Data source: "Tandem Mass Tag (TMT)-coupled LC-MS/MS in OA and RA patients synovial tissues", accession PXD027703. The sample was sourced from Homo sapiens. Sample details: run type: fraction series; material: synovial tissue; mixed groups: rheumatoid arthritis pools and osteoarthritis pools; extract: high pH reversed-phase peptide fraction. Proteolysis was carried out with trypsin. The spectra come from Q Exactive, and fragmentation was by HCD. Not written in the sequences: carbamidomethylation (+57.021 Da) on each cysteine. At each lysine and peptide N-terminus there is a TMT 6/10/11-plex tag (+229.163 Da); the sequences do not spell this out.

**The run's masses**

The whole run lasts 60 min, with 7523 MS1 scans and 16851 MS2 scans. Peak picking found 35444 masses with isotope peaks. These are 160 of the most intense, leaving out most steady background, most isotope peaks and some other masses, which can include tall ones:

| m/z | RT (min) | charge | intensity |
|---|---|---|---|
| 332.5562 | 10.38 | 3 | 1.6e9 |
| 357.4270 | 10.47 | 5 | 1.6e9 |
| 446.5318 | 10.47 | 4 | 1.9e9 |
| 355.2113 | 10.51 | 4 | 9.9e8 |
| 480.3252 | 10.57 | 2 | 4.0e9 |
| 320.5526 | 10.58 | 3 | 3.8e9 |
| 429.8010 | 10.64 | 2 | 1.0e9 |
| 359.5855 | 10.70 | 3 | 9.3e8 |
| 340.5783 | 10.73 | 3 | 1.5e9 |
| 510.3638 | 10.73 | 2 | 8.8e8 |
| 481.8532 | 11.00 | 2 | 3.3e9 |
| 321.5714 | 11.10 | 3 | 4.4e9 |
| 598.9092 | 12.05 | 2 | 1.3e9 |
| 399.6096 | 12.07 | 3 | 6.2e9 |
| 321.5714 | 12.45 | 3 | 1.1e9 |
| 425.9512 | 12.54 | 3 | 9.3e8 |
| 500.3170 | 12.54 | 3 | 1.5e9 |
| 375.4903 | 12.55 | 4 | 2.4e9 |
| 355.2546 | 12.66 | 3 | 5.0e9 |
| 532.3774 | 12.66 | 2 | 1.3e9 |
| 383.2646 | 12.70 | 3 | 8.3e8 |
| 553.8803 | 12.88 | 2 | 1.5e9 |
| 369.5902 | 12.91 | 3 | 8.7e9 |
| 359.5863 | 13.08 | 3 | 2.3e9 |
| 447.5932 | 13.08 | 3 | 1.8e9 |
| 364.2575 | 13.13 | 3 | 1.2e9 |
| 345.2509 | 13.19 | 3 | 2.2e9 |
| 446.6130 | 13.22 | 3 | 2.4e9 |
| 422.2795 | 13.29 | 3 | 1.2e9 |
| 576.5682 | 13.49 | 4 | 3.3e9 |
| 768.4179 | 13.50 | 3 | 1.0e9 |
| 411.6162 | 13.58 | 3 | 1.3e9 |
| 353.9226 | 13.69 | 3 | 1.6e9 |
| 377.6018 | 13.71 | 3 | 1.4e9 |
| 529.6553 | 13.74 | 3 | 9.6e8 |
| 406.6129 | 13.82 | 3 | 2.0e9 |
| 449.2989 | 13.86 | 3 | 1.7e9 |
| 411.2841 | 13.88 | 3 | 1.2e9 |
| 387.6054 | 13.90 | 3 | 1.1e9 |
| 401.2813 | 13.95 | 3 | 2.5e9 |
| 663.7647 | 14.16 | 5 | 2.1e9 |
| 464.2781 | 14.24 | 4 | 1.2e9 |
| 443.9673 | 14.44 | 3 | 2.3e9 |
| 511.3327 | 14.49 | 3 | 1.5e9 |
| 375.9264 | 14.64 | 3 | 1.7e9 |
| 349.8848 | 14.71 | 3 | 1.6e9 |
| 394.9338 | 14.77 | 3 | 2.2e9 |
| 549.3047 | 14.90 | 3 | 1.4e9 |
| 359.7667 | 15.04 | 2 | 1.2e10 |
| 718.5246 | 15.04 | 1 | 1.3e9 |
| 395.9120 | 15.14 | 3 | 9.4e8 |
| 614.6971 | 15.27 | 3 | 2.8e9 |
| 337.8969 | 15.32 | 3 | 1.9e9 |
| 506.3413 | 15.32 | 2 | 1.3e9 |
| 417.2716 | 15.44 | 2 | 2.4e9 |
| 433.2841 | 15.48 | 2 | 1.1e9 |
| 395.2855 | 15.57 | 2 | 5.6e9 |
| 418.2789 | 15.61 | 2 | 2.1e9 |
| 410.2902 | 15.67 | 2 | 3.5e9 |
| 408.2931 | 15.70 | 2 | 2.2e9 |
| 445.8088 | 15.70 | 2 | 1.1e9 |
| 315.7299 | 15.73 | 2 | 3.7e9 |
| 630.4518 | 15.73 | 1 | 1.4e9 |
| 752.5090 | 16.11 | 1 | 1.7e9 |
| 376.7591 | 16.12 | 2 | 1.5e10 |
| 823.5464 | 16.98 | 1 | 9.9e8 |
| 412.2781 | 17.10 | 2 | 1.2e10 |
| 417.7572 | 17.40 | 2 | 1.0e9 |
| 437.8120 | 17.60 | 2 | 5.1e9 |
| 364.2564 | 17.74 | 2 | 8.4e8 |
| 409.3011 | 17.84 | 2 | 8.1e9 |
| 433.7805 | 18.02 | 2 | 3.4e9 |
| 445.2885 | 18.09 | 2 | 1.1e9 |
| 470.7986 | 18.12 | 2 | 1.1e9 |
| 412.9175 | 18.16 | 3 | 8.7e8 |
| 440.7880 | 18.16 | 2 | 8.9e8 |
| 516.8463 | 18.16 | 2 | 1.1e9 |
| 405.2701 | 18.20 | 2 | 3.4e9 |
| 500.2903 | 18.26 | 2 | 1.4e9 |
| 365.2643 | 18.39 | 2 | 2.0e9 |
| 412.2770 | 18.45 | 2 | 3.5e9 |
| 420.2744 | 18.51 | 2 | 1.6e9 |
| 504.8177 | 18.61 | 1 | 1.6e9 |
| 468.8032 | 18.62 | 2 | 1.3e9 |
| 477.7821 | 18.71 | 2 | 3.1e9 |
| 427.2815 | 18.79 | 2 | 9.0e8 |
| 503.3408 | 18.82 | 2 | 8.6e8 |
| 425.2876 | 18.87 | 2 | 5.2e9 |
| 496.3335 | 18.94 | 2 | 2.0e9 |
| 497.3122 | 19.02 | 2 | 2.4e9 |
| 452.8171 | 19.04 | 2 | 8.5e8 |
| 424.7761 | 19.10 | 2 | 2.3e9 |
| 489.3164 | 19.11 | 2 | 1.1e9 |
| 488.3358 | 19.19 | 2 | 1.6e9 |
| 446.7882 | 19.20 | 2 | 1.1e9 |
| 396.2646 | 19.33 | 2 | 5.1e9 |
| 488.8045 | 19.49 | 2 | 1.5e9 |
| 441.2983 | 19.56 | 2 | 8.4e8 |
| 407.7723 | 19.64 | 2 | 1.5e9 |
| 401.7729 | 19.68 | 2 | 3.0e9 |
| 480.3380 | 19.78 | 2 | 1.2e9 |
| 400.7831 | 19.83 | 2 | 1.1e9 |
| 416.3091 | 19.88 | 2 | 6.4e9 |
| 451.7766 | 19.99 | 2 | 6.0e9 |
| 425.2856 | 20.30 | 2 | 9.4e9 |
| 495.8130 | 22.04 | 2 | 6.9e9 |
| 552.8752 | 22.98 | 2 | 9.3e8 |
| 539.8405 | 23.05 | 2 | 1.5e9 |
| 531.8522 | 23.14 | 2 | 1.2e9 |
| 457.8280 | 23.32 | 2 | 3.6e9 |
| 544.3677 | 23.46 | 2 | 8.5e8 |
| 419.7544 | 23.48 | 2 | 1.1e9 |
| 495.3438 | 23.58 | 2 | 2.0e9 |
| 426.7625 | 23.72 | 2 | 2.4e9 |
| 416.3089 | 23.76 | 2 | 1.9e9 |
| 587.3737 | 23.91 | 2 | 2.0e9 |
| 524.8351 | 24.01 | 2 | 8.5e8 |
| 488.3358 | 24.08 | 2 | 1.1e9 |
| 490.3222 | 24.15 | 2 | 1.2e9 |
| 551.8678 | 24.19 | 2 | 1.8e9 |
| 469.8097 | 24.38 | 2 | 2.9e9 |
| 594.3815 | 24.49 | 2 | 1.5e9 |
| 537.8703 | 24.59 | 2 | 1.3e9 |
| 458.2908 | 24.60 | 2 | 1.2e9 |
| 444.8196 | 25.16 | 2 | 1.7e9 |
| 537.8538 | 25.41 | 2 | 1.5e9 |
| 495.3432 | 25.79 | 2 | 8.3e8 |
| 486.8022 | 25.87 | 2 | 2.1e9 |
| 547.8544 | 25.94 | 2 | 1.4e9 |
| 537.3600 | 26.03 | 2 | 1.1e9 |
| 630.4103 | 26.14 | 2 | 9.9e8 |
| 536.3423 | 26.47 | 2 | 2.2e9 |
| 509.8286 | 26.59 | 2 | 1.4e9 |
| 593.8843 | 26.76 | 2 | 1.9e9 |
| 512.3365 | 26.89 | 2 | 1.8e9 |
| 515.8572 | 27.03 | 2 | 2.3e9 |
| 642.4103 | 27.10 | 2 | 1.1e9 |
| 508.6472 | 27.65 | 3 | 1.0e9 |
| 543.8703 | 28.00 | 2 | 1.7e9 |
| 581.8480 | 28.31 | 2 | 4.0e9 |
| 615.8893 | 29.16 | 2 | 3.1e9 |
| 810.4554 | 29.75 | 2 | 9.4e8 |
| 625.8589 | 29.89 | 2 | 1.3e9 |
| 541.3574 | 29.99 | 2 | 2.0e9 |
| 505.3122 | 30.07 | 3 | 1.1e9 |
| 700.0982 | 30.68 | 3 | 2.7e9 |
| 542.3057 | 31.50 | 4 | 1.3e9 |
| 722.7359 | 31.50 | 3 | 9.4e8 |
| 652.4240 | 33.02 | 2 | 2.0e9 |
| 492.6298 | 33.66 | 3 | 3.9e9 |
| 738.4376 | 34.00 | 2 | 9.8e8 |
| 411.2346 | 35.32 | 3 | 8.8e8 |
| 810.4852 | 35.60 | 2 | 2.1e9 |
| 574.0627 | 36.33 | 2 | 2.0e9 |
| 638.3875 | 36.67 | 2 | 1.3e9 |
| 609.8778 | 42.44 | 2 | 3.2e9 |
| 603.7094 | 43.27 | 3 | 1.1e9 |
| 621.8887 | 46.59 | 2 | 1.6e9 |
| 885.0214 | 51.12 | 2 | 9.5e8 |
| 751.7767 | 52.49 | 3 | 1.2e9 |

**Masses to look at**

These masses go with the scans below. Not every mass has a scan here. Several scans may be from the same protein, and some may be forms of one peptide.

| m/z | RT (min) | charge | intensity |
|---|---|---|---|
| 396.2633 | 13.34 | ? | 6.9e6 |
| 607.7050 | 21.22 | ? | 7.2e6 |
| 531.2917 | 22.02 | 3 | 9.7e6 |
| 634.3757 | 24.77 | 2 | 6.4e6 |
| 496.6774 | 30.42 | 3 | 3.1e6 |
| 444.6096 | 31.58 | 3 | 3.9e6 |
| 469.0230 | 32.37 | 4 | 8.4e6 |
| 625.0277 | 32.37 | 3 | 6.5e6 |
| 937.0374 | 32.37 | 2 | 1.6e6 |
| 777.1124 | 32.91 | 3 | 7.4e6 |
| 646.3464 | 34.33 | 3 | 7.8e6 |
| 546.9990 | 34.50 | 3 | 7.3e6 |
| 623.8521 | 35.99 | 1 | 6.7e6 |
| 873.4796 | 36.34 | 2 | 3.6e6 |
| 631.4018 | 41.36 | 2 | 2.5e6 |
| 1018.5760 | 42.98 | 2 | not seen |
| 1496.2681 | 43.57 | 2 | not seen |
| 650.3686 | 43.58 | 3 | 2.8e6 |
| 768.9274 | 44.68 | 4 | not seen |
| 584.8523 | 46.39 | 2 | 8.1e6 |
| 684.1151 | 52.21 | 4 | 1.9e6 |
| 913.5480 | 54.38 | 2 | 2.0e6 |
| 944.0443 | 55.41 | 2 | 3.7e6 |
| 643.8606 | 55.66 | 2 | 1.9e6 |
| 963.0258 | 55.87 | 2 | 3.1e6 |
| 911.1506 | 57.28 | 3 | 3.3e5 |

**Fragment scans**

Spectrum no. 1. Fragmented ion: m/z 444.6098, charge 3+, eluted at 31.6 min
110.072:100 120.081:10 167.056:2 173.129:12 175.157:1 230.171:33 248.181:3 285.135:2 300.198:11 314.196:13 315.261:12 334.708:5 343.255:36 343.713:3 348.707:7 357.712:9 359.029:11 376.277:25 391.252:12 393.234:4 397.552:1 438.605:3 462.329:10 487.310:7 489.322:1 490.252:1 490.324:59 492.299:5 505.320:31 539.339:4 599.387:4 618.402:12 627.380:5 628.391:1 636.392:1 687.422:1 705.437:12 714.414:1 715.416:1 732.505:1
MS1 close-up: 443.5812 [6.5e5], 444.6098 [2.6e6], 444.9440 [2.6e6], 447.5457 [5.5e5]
Candidate: LFHSLEK
P(correct): 0.99
Interpreted peaks: y1+ 376.277, y2+ 505.320, y3+ 618.402, y4+ 705.437, b1+ 343.255, b2+ 490.324, b3+ 627.380, b3++ 314.196, b4+ 714.414, b4++ 357.712, y2-H2O+ 487.310, y4-H2O+ 687.422, b4-H2O++ 348.707, a1+ 315.261, a2+ 462.329, a3+ 599.387, prec-H2O+++ 438.605, int. FH 285.135, imm H 110.072, imm F 120.081, whole tag 230.171

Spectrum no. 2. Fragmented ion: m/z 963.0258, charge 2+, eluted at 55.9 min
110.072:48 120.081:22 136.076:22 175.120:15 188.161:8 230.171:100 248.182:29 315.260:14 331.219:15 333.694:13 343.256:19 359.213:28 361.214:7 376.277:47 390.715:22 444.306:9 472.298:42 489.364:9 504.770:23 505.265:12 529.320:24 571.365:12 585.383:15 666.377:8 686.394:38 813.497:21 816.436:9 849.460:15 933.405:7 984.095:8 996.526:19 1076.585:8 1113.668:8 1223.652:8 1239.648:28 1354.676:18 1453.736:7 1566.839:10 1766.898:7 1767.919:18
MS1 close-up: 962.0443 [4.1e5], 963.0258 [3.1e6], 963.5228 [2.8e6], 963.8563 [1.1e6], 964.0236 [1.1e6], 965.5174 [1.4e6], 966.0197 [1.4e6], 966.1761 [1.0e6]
Candidate: ELVDYFLNVATAQGR
P(correct): 0.99
Interpreted peaks: y1+ 175.120, y8+ 816.436, y10+ 1076.585, y11+ 1239.648, y12+ 1354.676, y13+ 1453.736, y14+ 1566.839, b1+ 359.213, b2+ 472.298, b3+ 571.365, b4+ 686.394, b5+ 849.460, b6+ 996.526, b8+ 1223.652, a1+ 331.219, a2+ 444.306, imm F 120.081, imm Y 136.076, whole tag 230.171

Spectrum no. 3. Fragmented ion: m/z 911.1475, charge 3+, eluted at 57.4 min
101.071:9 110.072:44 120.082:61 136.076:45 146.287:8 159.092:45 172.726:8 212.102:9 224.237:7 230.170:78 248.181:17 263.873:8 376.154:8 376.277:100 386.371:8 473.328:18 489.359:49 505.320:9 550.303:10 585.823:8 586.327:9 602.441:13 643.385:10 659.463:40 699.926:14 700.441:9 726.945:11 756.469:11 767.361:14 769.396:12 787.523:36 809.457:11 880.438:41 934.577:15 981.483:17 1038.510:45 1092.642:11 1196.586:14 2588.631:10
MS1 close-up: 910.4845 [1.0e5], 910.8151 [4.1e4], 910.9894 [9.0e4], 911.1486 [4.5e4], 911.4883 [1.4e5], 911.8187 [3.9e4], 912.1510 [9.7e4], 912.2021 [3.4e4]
Candidate: TECFITGWGETQGTFGAGLLK
P(correct): 0.99
Interpreted peaks: y1+ 376.277, y2+ 489.359, y3+ 602.441, y4+ 659.463, y6+ 787.523, y7+ 934.577, y9+ 1092.642, b4+ 767.361, b5+ 880.438, b6+ 981.483, b7+ 1038.510, imm Q 101.071, imm F 120.082, imm W 159.092, whole tag 230.170

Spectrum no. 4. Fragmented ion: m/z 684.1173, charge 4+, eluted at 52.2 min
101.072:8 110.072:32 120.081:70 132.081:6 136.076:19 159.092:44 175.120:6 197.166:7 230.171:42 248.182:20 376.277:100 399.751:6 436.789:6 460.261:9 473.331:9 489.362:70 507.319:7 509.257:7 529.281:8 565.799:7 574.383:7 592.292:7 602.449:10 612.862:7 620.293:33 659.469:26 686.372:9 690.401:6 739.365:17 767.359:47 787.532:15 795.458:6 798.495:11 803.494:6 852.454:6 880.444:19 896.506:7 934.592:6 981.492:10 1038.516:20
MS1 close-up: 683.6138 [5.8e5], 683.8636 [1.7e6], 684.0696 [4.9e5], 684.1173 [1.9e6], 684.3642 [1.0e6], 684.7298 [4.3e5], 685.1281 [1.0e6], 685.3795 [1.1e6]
Candidate: TECFITGWGETQGTFGAGLLK isolated at M+2
P(correct): 0.98
Interpreted peaks: y1+ 376.277, y2+ 489.362, y3+ 602.449, y4+ 659.469, y6+ 787.532, y7+ 934.592, b2+ 460.261, b3+ 620.293, b4+ 767.359, b5+ 880.444, b6+ 981.492, b7+ 1038.516, a3+ 592.292, a4+ 739.365, a5+ 852.454, imm Q 101.072, imm F 120.081, imm W 159.092, whole tag 230.171

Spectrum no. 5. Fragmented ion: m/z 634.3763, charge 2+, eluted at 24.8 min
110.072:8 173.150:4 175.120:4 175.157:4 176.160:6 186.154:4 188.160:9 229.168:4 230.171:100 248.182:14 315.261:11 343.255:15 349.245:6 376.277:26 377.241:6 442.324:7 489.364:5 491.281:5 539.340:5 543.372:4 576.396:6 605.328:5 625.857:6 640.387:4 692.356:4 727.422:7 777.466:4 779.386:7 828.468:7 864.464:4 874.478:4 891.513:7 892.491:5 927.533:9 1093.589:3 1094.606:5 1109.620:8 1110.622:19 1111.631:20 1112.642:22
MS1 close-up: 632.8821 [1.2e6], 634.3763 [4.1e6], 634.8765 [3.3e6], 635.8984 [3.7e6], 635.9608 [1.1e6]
Candidate: FNNSSLK
P(correct): 0.99
Interpreted peaks: y1+ 376.277, y2+ 489.364, y3+ 576.396, y5+ 777.466, y6+ 891.513, b1+ 377.241, b2+ 491.281, b3+ 605.328, b4+ 692.356, b5+ 779.386, b6-H2O+ 874.478, a1+ 349.245, prec-NH3++ 625.857, whole tag 230.171

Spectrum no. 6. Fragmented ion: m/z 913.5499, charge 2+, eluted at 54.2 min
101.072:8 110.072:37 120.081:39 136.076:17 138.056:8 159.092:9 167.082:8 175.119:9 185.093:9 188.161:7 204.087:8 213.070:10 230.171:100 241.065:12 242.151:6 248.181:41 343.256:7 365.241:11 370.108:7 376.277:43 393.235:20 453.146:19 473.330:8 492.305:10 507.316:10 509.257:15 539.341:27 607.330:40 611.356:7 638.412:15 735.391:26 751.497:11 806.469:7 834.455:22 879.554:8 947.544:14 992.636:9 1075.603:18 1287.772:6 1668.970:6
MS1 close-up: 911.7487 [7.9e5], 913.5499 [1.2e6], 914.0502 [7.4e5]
Candidate: YVDQVLQLVYK
P(correct): 0.99
Interpreted peaks: y1+ 376.277, y2+ 539.341, y3+ 638.412, y4+ 751.497, y5+ 879.554, y6+ 992.636, b1+ 393.235, b2+ 492.305, b3+ 607.330, b4+ 735.391, b5+ 834.455, b6+ 947.544, b7+ 1075.603, b9+ 1287.772, a1+ 365.241, a5+ 806.469, int. LQ 242.151, imm Q 101.072, imm Y 136.076, whole tag 230.171

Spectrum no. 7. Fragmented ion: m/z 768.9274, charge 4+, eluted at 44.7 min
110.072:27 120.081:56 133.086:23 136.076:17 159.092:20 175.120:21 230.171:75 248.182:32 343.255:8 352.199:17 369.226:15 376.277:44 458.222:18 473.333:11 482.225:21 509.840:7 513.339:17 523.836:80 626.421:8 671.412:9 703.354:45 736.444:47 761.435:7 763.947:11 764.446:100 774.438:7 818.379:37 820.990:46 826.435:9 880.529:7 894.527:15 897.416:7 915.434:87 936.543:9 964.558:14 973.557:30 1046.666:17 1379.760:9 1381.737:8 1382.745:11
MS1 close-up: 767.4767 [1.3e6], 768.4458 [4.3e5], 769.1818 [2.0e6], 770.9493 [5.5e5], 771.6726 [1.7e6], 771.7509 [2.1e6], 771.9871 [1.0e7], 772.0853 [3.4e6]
Candidate: ASTSLKPPTADLFTGVLPN[+0.9840]GYNPPR
P(correct): 0.90
Interpreted peaks: y1+ 175.120, y3+ 369.226, y6+ 703.354, y7+ 818.379, y8+ 915.434, y8++ 458.222, b6+ 1046.666, b6++ 523.836, b9++ 671.412, b11++ 764.446, b12++ 820.990, b13++ 894.527, b15++ 973.557, y3-NH3+ 352.199, b15-H2O++ 964.558, int. PPTAD 482.225, imm F 120.081, imm Y 136.076, whole tag 230.171

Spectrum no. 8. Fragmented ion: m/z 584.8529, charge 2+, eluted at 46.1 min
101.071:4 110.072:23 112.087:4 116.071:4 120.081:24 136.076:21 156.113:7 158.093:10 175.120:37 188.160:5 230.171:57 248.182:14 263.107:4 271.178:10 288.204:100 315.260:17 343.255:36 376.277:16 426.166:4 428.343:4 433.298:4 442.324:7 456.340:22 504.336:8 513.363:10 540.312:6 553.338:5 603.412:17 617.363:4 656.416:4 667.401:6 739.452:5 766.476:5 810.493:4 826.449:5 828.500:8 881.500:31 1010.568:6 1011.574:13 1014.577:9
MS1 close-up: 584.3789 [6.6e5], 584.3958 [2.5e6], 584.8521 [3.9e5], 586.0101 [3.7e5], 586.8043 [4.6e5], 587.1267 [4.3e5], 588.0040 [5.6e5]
Candidate: LIFYDLR
P(correct): 0.80
Interpreted peaks: y1+ 175.120, y2+ 288.204, y6+ 826.449, b1+ 343.255, b2+ 456.340, b3+ 603.412, b4+ 766.476, b5+ 881.500, y1-NH3+ 158.093, y2-NH3+ 271.178, a1+ 315.260, a2+ 428.343, int. FYD 426.166, imm R-NH3 112.087, imm F 120.081, imm Y 136.076, whole tag 230.171

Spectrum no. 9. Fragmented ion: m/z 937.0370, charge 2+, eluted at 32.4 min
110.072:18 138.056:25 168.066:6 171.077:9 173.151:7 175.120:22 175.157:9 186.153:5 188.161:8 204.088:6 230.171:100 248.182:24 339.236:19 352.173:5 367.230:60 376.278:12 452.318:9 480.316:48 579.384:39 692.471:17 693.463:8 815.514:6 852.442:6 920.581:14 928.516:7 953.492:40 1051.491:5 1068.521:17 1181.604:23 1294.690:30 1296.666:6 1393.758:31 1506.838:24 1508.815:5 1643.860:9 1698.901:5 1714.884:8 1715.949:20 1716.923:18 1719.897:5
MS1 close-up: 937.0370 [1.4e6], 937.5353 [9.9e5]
Candidate: HLVLLDTAQAAAAGHR
P(correct): 0.99
Interpreted peaks: y1+ 175.120, y9+ 852.442, y10+ 953.492, y11+ 1068.521, y12+ 1181.604, y13+ 1294.690, y14+ 1393.758, y15+ 1506.838, b1+ 367.230, b2+ 480.316, b3+ 579.384, b4+ 692.471, b6+ 920.581, y3-NH3+ 352.173, y11-NH3+ 1051.491, a1+ 339.236, a2+ 452.318, prec-NH3++ 928.516, imm H 110.072, whole tag 230.171

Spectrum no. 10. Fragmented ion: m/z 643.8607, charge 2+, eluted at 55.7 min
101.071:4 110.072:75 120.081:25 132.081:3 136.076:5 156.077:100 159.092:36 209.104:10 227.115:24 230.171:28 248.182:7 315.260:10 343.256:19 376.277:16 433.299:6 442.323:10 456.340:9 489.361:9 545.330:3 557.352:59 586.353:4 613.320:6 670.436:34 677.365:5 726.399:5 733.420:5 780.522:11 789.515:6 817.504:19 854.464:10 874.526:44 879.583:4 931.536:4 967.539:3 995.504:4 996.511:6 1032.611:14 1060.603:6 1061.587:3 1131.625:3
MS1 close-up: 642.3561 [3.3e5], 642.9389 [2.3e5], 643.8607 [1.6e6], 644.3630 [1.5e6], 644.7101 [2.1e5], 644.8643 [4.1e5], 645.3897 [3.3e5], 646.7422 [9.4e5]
Candidate: LVDLFGWAH
P(correct): 0.99
Interpreted peaks: y1+ 156.077, y2+ 227.115, b1+ 343.256, b2+ 442.323, b3+ 557.352, b4+ 670.436, b5+ 817.504, b6+ 874.526, b7+ 1060.603, y2-H2O+ 209.104, a1+ 315.260, a5+ 789.515, a7+ 1032.611, imm H 110.072, imm F 120.081, imm W 159.092, whole tag 230.171

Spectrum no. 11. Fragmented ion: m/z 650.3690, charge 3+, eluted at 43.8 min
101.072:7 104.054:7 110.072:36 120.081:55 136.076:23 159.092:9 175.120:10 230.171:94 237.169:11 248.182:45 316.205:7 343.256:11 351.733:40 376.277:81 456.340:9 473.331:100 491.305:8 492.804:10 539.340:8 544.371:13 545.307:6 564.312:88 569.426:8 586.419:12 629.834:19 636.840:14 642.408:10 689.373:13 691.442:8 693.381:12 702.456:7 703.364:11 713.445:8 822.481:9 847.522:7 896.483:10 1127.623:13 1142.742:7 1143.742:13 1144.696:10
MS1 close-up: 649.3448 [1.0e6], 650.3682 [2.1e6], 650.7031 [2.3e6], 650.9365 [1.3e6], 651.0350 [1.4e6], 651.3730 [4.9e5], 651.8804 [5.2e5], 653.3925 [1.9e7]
Candidate: KDYFDMFAPK
P(correct): 0.99
Interpreted peaks: y1+ 376.277, y2+ 473.331, y2++ 237.169, y3+ 544.371, y4+ 691.442, y5+ 822.481, b2+ 702.456, b2++ 351.733, b5+ 1127.623, b5++ 564.312, b6++ 629.834, b7++ 703.364, b3-H2O+ 847.522, imm M 104.054, imm F 120.081, imm Y 136.076, whole tag 230.171

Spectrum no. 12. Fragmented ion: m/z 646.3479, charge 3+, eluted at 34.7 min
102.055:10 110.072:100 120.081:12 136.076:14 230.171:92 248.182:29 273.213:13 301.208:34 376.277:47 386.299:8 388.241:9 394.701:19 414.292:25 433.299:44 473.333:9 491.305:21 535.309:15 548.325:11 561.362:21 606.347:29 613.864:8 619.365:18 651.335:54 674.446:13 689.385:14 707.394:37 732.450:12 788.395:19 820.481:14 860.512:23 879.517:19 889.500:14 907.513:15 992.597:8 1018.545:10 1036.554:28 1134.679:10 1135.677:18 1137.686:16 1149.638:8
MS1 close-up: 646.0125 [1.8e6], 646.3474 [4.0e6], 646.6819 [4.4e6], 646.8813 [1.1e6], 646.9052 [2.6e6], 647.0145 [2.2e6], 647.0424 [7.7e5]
Candidate: GTFATLSELHCDK
P(correct): 0.99
Interpreted peaks: y1+ 376.277, y2+ 491.305, y3+ 651.335, y4+ 788.395, y4++ 394.701, b2+ 388.241, b3+ 535.309, b4+ 606.347, b5+ 707.394, b6+ 820.481, b7+ 907.513, b8+ 1036.554, b9+ 1149.638, b5-H2O+ 689.385, b7-H2O+ 889.500, b8-H2O+ 1018.545, imm E 102.055, imm H 110.072, imm F 120.081, whole tag 230.171
Further peaks fit a co-eluting peptide: AIFLADGK, charge 2, m/z 646.91; its peaks: b2+ 414.292, y2+ 433.299, y3+ 548.325, b3+ 561.362, y4+ 619.365, b4+ 674.446, y5+ 732.450, b6+ 860.512, y6+ 879.517, y7+ 992.597

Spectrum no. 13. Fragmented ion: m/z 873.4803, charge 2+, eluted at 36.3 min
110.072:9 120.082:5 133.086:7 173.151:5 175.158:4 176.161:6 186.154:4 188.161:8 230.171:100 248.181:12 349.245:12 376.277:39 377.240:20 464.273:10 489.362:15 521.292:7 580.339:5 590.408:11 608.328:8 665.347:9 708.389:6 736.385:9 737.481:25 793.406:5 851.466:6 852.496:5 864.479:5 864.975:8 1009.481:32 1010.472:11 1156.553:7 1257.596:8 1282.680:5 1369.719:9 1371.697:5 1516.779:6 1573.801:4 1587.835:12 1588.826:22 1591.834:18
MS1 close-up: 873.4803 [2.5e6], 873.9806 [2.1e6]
Candidate: FSGSGAGTDFTLK
P(correct): 0.99
Interpreted peaks: y1+ 376.277, y2+ 489.362, y3+ 590.408, y4+ 737.481, y5+ 852.496, y11+ 1282.680, y12+ 1369.719, b1+ 377.240, b2+ 464.273, b3+ 521.292, b4+ 608.328, b5+ 665.347, b6+ 736.385, b7+ 793.406, b9+ 1009.481, b10+ 1156.553, b11+ 1257.596, a1+ 349.245, a6+ 708.389, prec-H2O++ 864.479, prec-NH3++ 864.975, imm F 120.082, whole tag 230.171

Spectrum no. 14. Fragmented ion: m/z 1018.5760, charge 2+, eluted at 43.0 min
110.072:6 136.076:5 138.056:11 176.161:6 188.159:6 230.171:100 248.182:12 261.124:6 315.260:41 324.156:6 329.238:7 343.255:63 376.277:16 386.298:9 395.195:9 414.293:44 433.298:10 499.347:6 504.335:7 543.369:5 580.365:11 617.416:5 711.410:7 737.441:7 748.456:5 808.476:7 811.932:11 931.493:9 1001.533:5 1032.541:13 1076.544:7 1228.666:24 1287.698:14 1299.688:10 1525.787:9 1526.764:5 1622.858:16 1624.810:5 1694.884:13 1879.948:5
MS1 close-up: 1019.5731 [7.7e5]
Candidate: IAPPEAPVTGYMFGK
P(correct): 0.99
Interpreted peaks: y1+ 376.277, y2+ 433.298, y3+ 580.365, y4+ 711.410, y6+ 931.493, y7+ 1032.541, y9+ 1228.666, y10+ 1299.688, y12+ 1525.787, y13+ 1622.858, y13++ 811.932, b1+ 343.255, b2+ 414.293, b5+ 737.441, b6+ 808.476, a1+ 315.260, a2+ 386.298, int. PPE 324.156, int. APPE 395.195, imm Y 136.076, whole tag 230.171

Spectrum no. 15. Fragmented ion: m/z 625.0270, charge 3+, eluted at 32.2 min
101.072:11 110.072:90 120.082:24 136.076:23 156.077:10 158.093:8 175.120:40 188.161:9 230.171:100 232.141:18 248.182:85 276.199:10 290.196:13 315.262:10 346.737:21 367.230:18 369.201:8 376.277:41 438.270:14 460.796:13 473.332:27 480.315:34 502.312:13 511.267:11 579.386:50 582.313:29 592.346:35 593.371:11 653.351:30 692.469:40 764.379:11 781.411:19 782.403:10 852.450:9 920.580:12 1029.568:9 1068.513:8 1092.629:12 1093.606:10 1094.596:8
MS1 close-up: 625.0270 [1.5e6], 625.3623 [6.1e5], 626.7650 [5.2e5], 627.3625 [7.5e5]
Same neutral mass as scan 9, at another charge and at about the same time. The peaks in common include scan 9's b1+, b2+, b3+, b4+, b6+, y1+, y9+ and y11+.
Candidate: HLVLLDTAQAAAAGHR
P(correct): 0.99
Interpreted peaks: y1+ 175.120, y3+ 369.201, y6+ 582.313, y7+ 653.351, y8+ 781.411, y9+ 852.450, y11+ 1068.513, b1+ 367.230, b2+ 480.315, b3+ 579.386, b3++ 290.196, b4+ 692.469, b4++ 346.737, b6+ 920.580, b6++ 460.796, y1-NH3+ 158.093, y8-NH3+ 764.379, b7-H2O++ 502.312, imm Q 101.072, imm H 110.072, whole tag 230.171

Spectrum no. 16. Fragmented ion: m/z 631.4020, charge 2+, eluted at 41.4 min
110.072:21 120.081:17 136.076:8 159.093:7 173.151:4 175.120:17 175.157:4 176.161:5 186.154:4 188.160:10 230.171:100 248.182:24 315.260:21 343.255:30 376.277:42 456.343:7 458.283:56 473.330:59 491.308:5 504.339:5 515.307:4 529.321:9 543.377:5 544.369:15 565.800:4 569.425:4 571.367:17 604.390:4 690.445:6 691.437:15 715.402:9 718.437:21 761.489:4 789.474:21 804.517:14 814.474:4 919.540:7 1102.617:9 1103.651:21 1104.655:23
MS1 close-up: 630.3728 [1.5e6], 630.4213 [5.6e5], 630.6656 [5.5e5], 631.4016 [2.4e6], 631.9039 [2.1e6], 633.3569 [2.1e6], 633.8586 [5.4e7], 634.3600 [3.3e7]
Candidate: LDIFAPK
P(correct): 0.99
Interpreted peaks: y1+ 376.277, y2+ 473.330, y3+ 544.369, y4+ 691.437, y5+ 804.517, y6+ 919.540, b1+ 343.255, b2+ 458.283, b3+ 571.367, b4+ 718.437, b5+ 789.474, a1+ 315.260, a3+ 543.377, a4+ 690.445, imm F 120.081, whole tag 230.171

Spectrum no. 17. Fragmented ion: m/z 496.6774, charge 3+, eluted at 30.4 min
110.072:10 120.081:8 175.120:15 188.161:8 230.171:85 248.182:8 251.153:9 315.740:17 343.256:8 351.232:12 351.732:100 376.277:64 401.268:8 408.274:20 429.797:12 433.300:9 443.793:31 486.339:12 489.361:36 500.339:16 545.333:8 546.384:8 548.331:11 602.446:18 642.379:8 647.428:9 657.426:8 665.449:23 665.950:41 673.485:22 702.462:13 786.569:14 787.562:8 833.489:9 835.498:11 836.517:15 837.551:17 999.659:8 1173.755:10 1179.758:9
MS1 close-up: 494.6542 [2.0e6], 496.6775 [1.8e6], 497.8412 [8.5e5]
Candidate: KDIALLK
P(correct): 0.95
Interpreted peaks: y1+ 376.277, y2+ 489.361, y3+ 602.446, y4+ 673.485, y5+ 786.569, b2+ 702.462, b2++ 351.732, b3++ 408.274, b4++ 443.793, b5+ 999.659, b5++ 500.339, whole tag 230.171

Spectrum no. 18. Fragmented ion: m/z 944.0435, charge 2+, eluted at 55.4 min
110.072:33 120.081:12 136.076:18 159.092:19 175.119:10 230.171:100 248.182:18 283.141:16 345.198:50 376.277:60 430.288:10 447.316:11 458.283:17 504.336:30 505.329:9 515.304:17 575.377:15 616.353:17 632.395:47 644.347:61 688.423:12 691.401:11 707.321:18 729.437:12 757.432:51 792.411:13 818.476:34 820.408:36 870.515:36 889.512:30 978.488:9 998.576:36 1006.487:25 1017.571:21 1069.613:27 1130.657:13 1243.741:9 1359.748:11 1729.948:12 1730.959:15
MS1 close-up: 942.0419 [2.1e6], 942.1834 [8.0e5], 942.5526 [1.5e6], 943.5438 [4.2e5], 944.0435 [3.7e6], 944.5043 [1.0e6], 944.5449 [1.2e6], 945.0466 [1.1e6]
Candidate: DLGELLQAWGAGAK
P(correct): 0.99
Interpreted peaks: y1+ 376.277, y2+ 447.316, y3+ 504.336, y4+ 575.377, y5+ 632.395, y6+ 818.476, y7+ 889.512, y8+ 1017.571, y9+ 1130.657, y10+ 1243.741, b1+ 345.198, b2+ 458.283, b3+ 515.304, b4+ 644.347, b5+ 757.432, b6+ 870.515, b7+ 998.576, b8+ 1069.613, a2+ 430.288, a4+ 616.353, a5+ 729.437, imm W 159.092, whole tag 230.171

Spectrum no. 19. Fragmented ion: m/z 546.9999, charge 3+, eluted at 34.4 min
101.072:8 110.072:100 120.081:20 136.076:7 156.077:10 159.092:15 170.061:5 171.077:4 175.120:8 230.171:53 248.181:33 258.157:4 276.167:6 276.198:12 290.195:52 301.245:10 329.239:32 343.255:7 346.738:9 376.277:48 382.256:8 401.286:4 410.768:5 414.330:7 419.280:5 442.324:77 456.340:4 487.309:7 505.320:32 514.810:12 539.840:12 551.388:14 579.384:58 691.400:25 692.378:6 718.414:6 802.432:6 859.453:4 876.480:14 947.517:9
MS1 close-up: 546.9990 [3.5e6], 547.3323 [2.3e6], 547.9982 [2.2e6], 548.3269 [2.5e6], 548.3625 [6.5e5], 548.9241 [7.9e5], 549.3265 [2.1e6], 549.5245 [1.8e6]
Candidate: VIHLAGQWEK
P(correct): 0.99
Interpreted peaks: y1+ 376.277, y2+ 505.320, y3+ 691.400, y5+ 876.480, y6+ 947.517, b1+ 329.239, b2+ 442.324, b3+ 579.384, b3++ 290.195, b4++ 346.738, b5++ 382.256, b6++ 410.768, y2-H2O+ 487.309, y4-NH3+ 802.432, y5-NH3+ 859.453, a1+ 301.245, a2+ 414.330, a3+ 551.388, imm Q 101.072, imm H 110.072, imm W 159.092, whole tag 230.171

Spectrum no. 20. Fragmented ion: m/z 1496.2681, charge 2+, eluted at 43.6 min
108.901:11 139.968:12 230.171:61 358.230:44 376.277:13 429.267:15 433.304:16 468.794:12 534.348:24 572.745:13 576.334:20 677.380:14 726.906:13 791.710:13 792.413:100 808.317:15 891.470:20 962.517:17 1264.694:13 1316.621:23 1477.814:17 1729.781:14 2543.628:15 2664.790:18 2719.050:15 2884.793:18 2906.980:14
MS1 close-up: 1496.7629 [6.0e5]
Candidate: QAFTDVATGSLGQGLGAACGMAYTGK isolated at M+1
P(correct): 0.90
Interpreted peaks: y1+ 376.277, y2+ 433.304, y3+ 534.348, b1+ 358.230, b2+ 429.267, b3+ 576.334, b4+ 677.380, b5+ 792.413, b6+ 891.470, b7+ 962.517, whole tag 230.171

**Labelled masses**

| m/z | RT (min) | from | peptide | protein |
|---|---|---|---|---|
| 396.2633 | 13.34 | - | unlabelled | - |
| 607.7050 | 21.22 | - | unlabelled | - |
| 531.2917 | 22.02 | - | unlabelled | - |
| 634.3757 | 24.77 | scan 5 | FNNSSLK | HOOK3 |
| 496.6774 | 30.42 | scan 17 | KDIALLK | PLG (or a close relative) |
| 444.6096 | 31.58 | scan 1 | LFHSLEK | HOOK3 |
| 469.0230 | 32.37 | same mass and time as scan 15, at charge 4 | HLVLLDTAQAAAAGHR | MAN2B1 |
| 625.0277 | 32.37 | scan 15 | HLVLLDTAQAAAAGHR | MAN2B1 |
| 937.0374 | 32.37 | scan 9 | HLVLLDTAQAAAAGHR | MAN2B1 |
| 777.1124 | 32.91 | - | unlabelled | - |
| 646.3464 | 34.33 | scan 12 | GTFATLSELHCDK | HBB (or a close relative) |
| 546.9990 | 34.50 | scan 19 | VIHLAGQWEK | CCDC22 |
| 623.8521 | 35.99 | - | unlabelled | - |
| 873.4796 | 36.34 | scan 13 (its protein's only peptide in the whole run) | FSGSGAGTDFTLK | IGKV2D-24 (or a close relative) (rests on one peptide) |
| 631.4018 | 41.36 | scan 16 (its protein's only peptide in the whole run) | LDIFAPK | SLC35E3 (rests on one peptide) |
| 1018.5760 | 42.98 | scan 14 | IAPPEAPVTGYMFGK | PARP1 |
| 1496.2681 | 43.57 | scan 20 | QAFTDVATGSLGQGLGAACGMAYTGK isolated at M+1 | TKT |
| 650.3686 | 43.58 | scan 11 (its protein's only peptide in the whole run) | KDYFDMFAPK | PXN (rests on one peptide) |
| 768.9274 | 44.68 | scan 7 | ASTSLKPPTADLFTGVLPN[+0.9840]GYNPPR | MAN2B1 |
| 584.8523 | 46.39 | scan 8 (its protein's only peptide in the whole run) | LIFYDLR (uncertain) | KARS1 (or a close relative), if the peptide is right (rests on one peptide) |
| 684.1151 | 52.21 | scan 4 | TECFITGWGETQGTFGAGLLK isolated at M+2 | PLG |
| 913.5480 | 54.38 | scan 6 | YVDQVLQLVYK | IGF2R |
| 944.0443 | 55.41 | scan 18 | DLGELLQAWGAGAK | CCDC22 |
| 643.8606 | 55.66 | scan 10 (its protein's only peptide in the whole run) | LVDLFGWAH | ADD3 (rests on one peptide) |
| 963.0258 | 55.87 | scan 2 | ELVDYFLNVATAQGR | MAN2B1 |
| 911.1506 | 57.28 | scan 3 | TECFITGWGETQGTFGAGLLK | PLG |

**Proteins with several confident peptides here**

- Scans 1 and 5: 2 peptides of Protein Hook homolog 3 (HOOK3, Q86VS8). These scans cover residues 576-582 and 643-649 of its 718 residues.
- Scans 2, 7, 9 and 15: 3 peptides of Lysosomal alpha-mannosidase (MAN2B1, O00754). These scans cover residues 241-265, 291-305 and 842-857 of its 1011 residues.
- Scans 3, 4 and 17: 2 peptides of Plasminogen (PLG, P00747). These scans cover residues 664-670 and 697-717 of its 810 residues. 1 of the peptides could also come from a close relative.
- Scans 18 and 19: 2 peptides of Coiled-coil domain-containing protein 22 (CCDC22, O60826). These scans cover residues 271-284 and 414-423 of its 627 residues.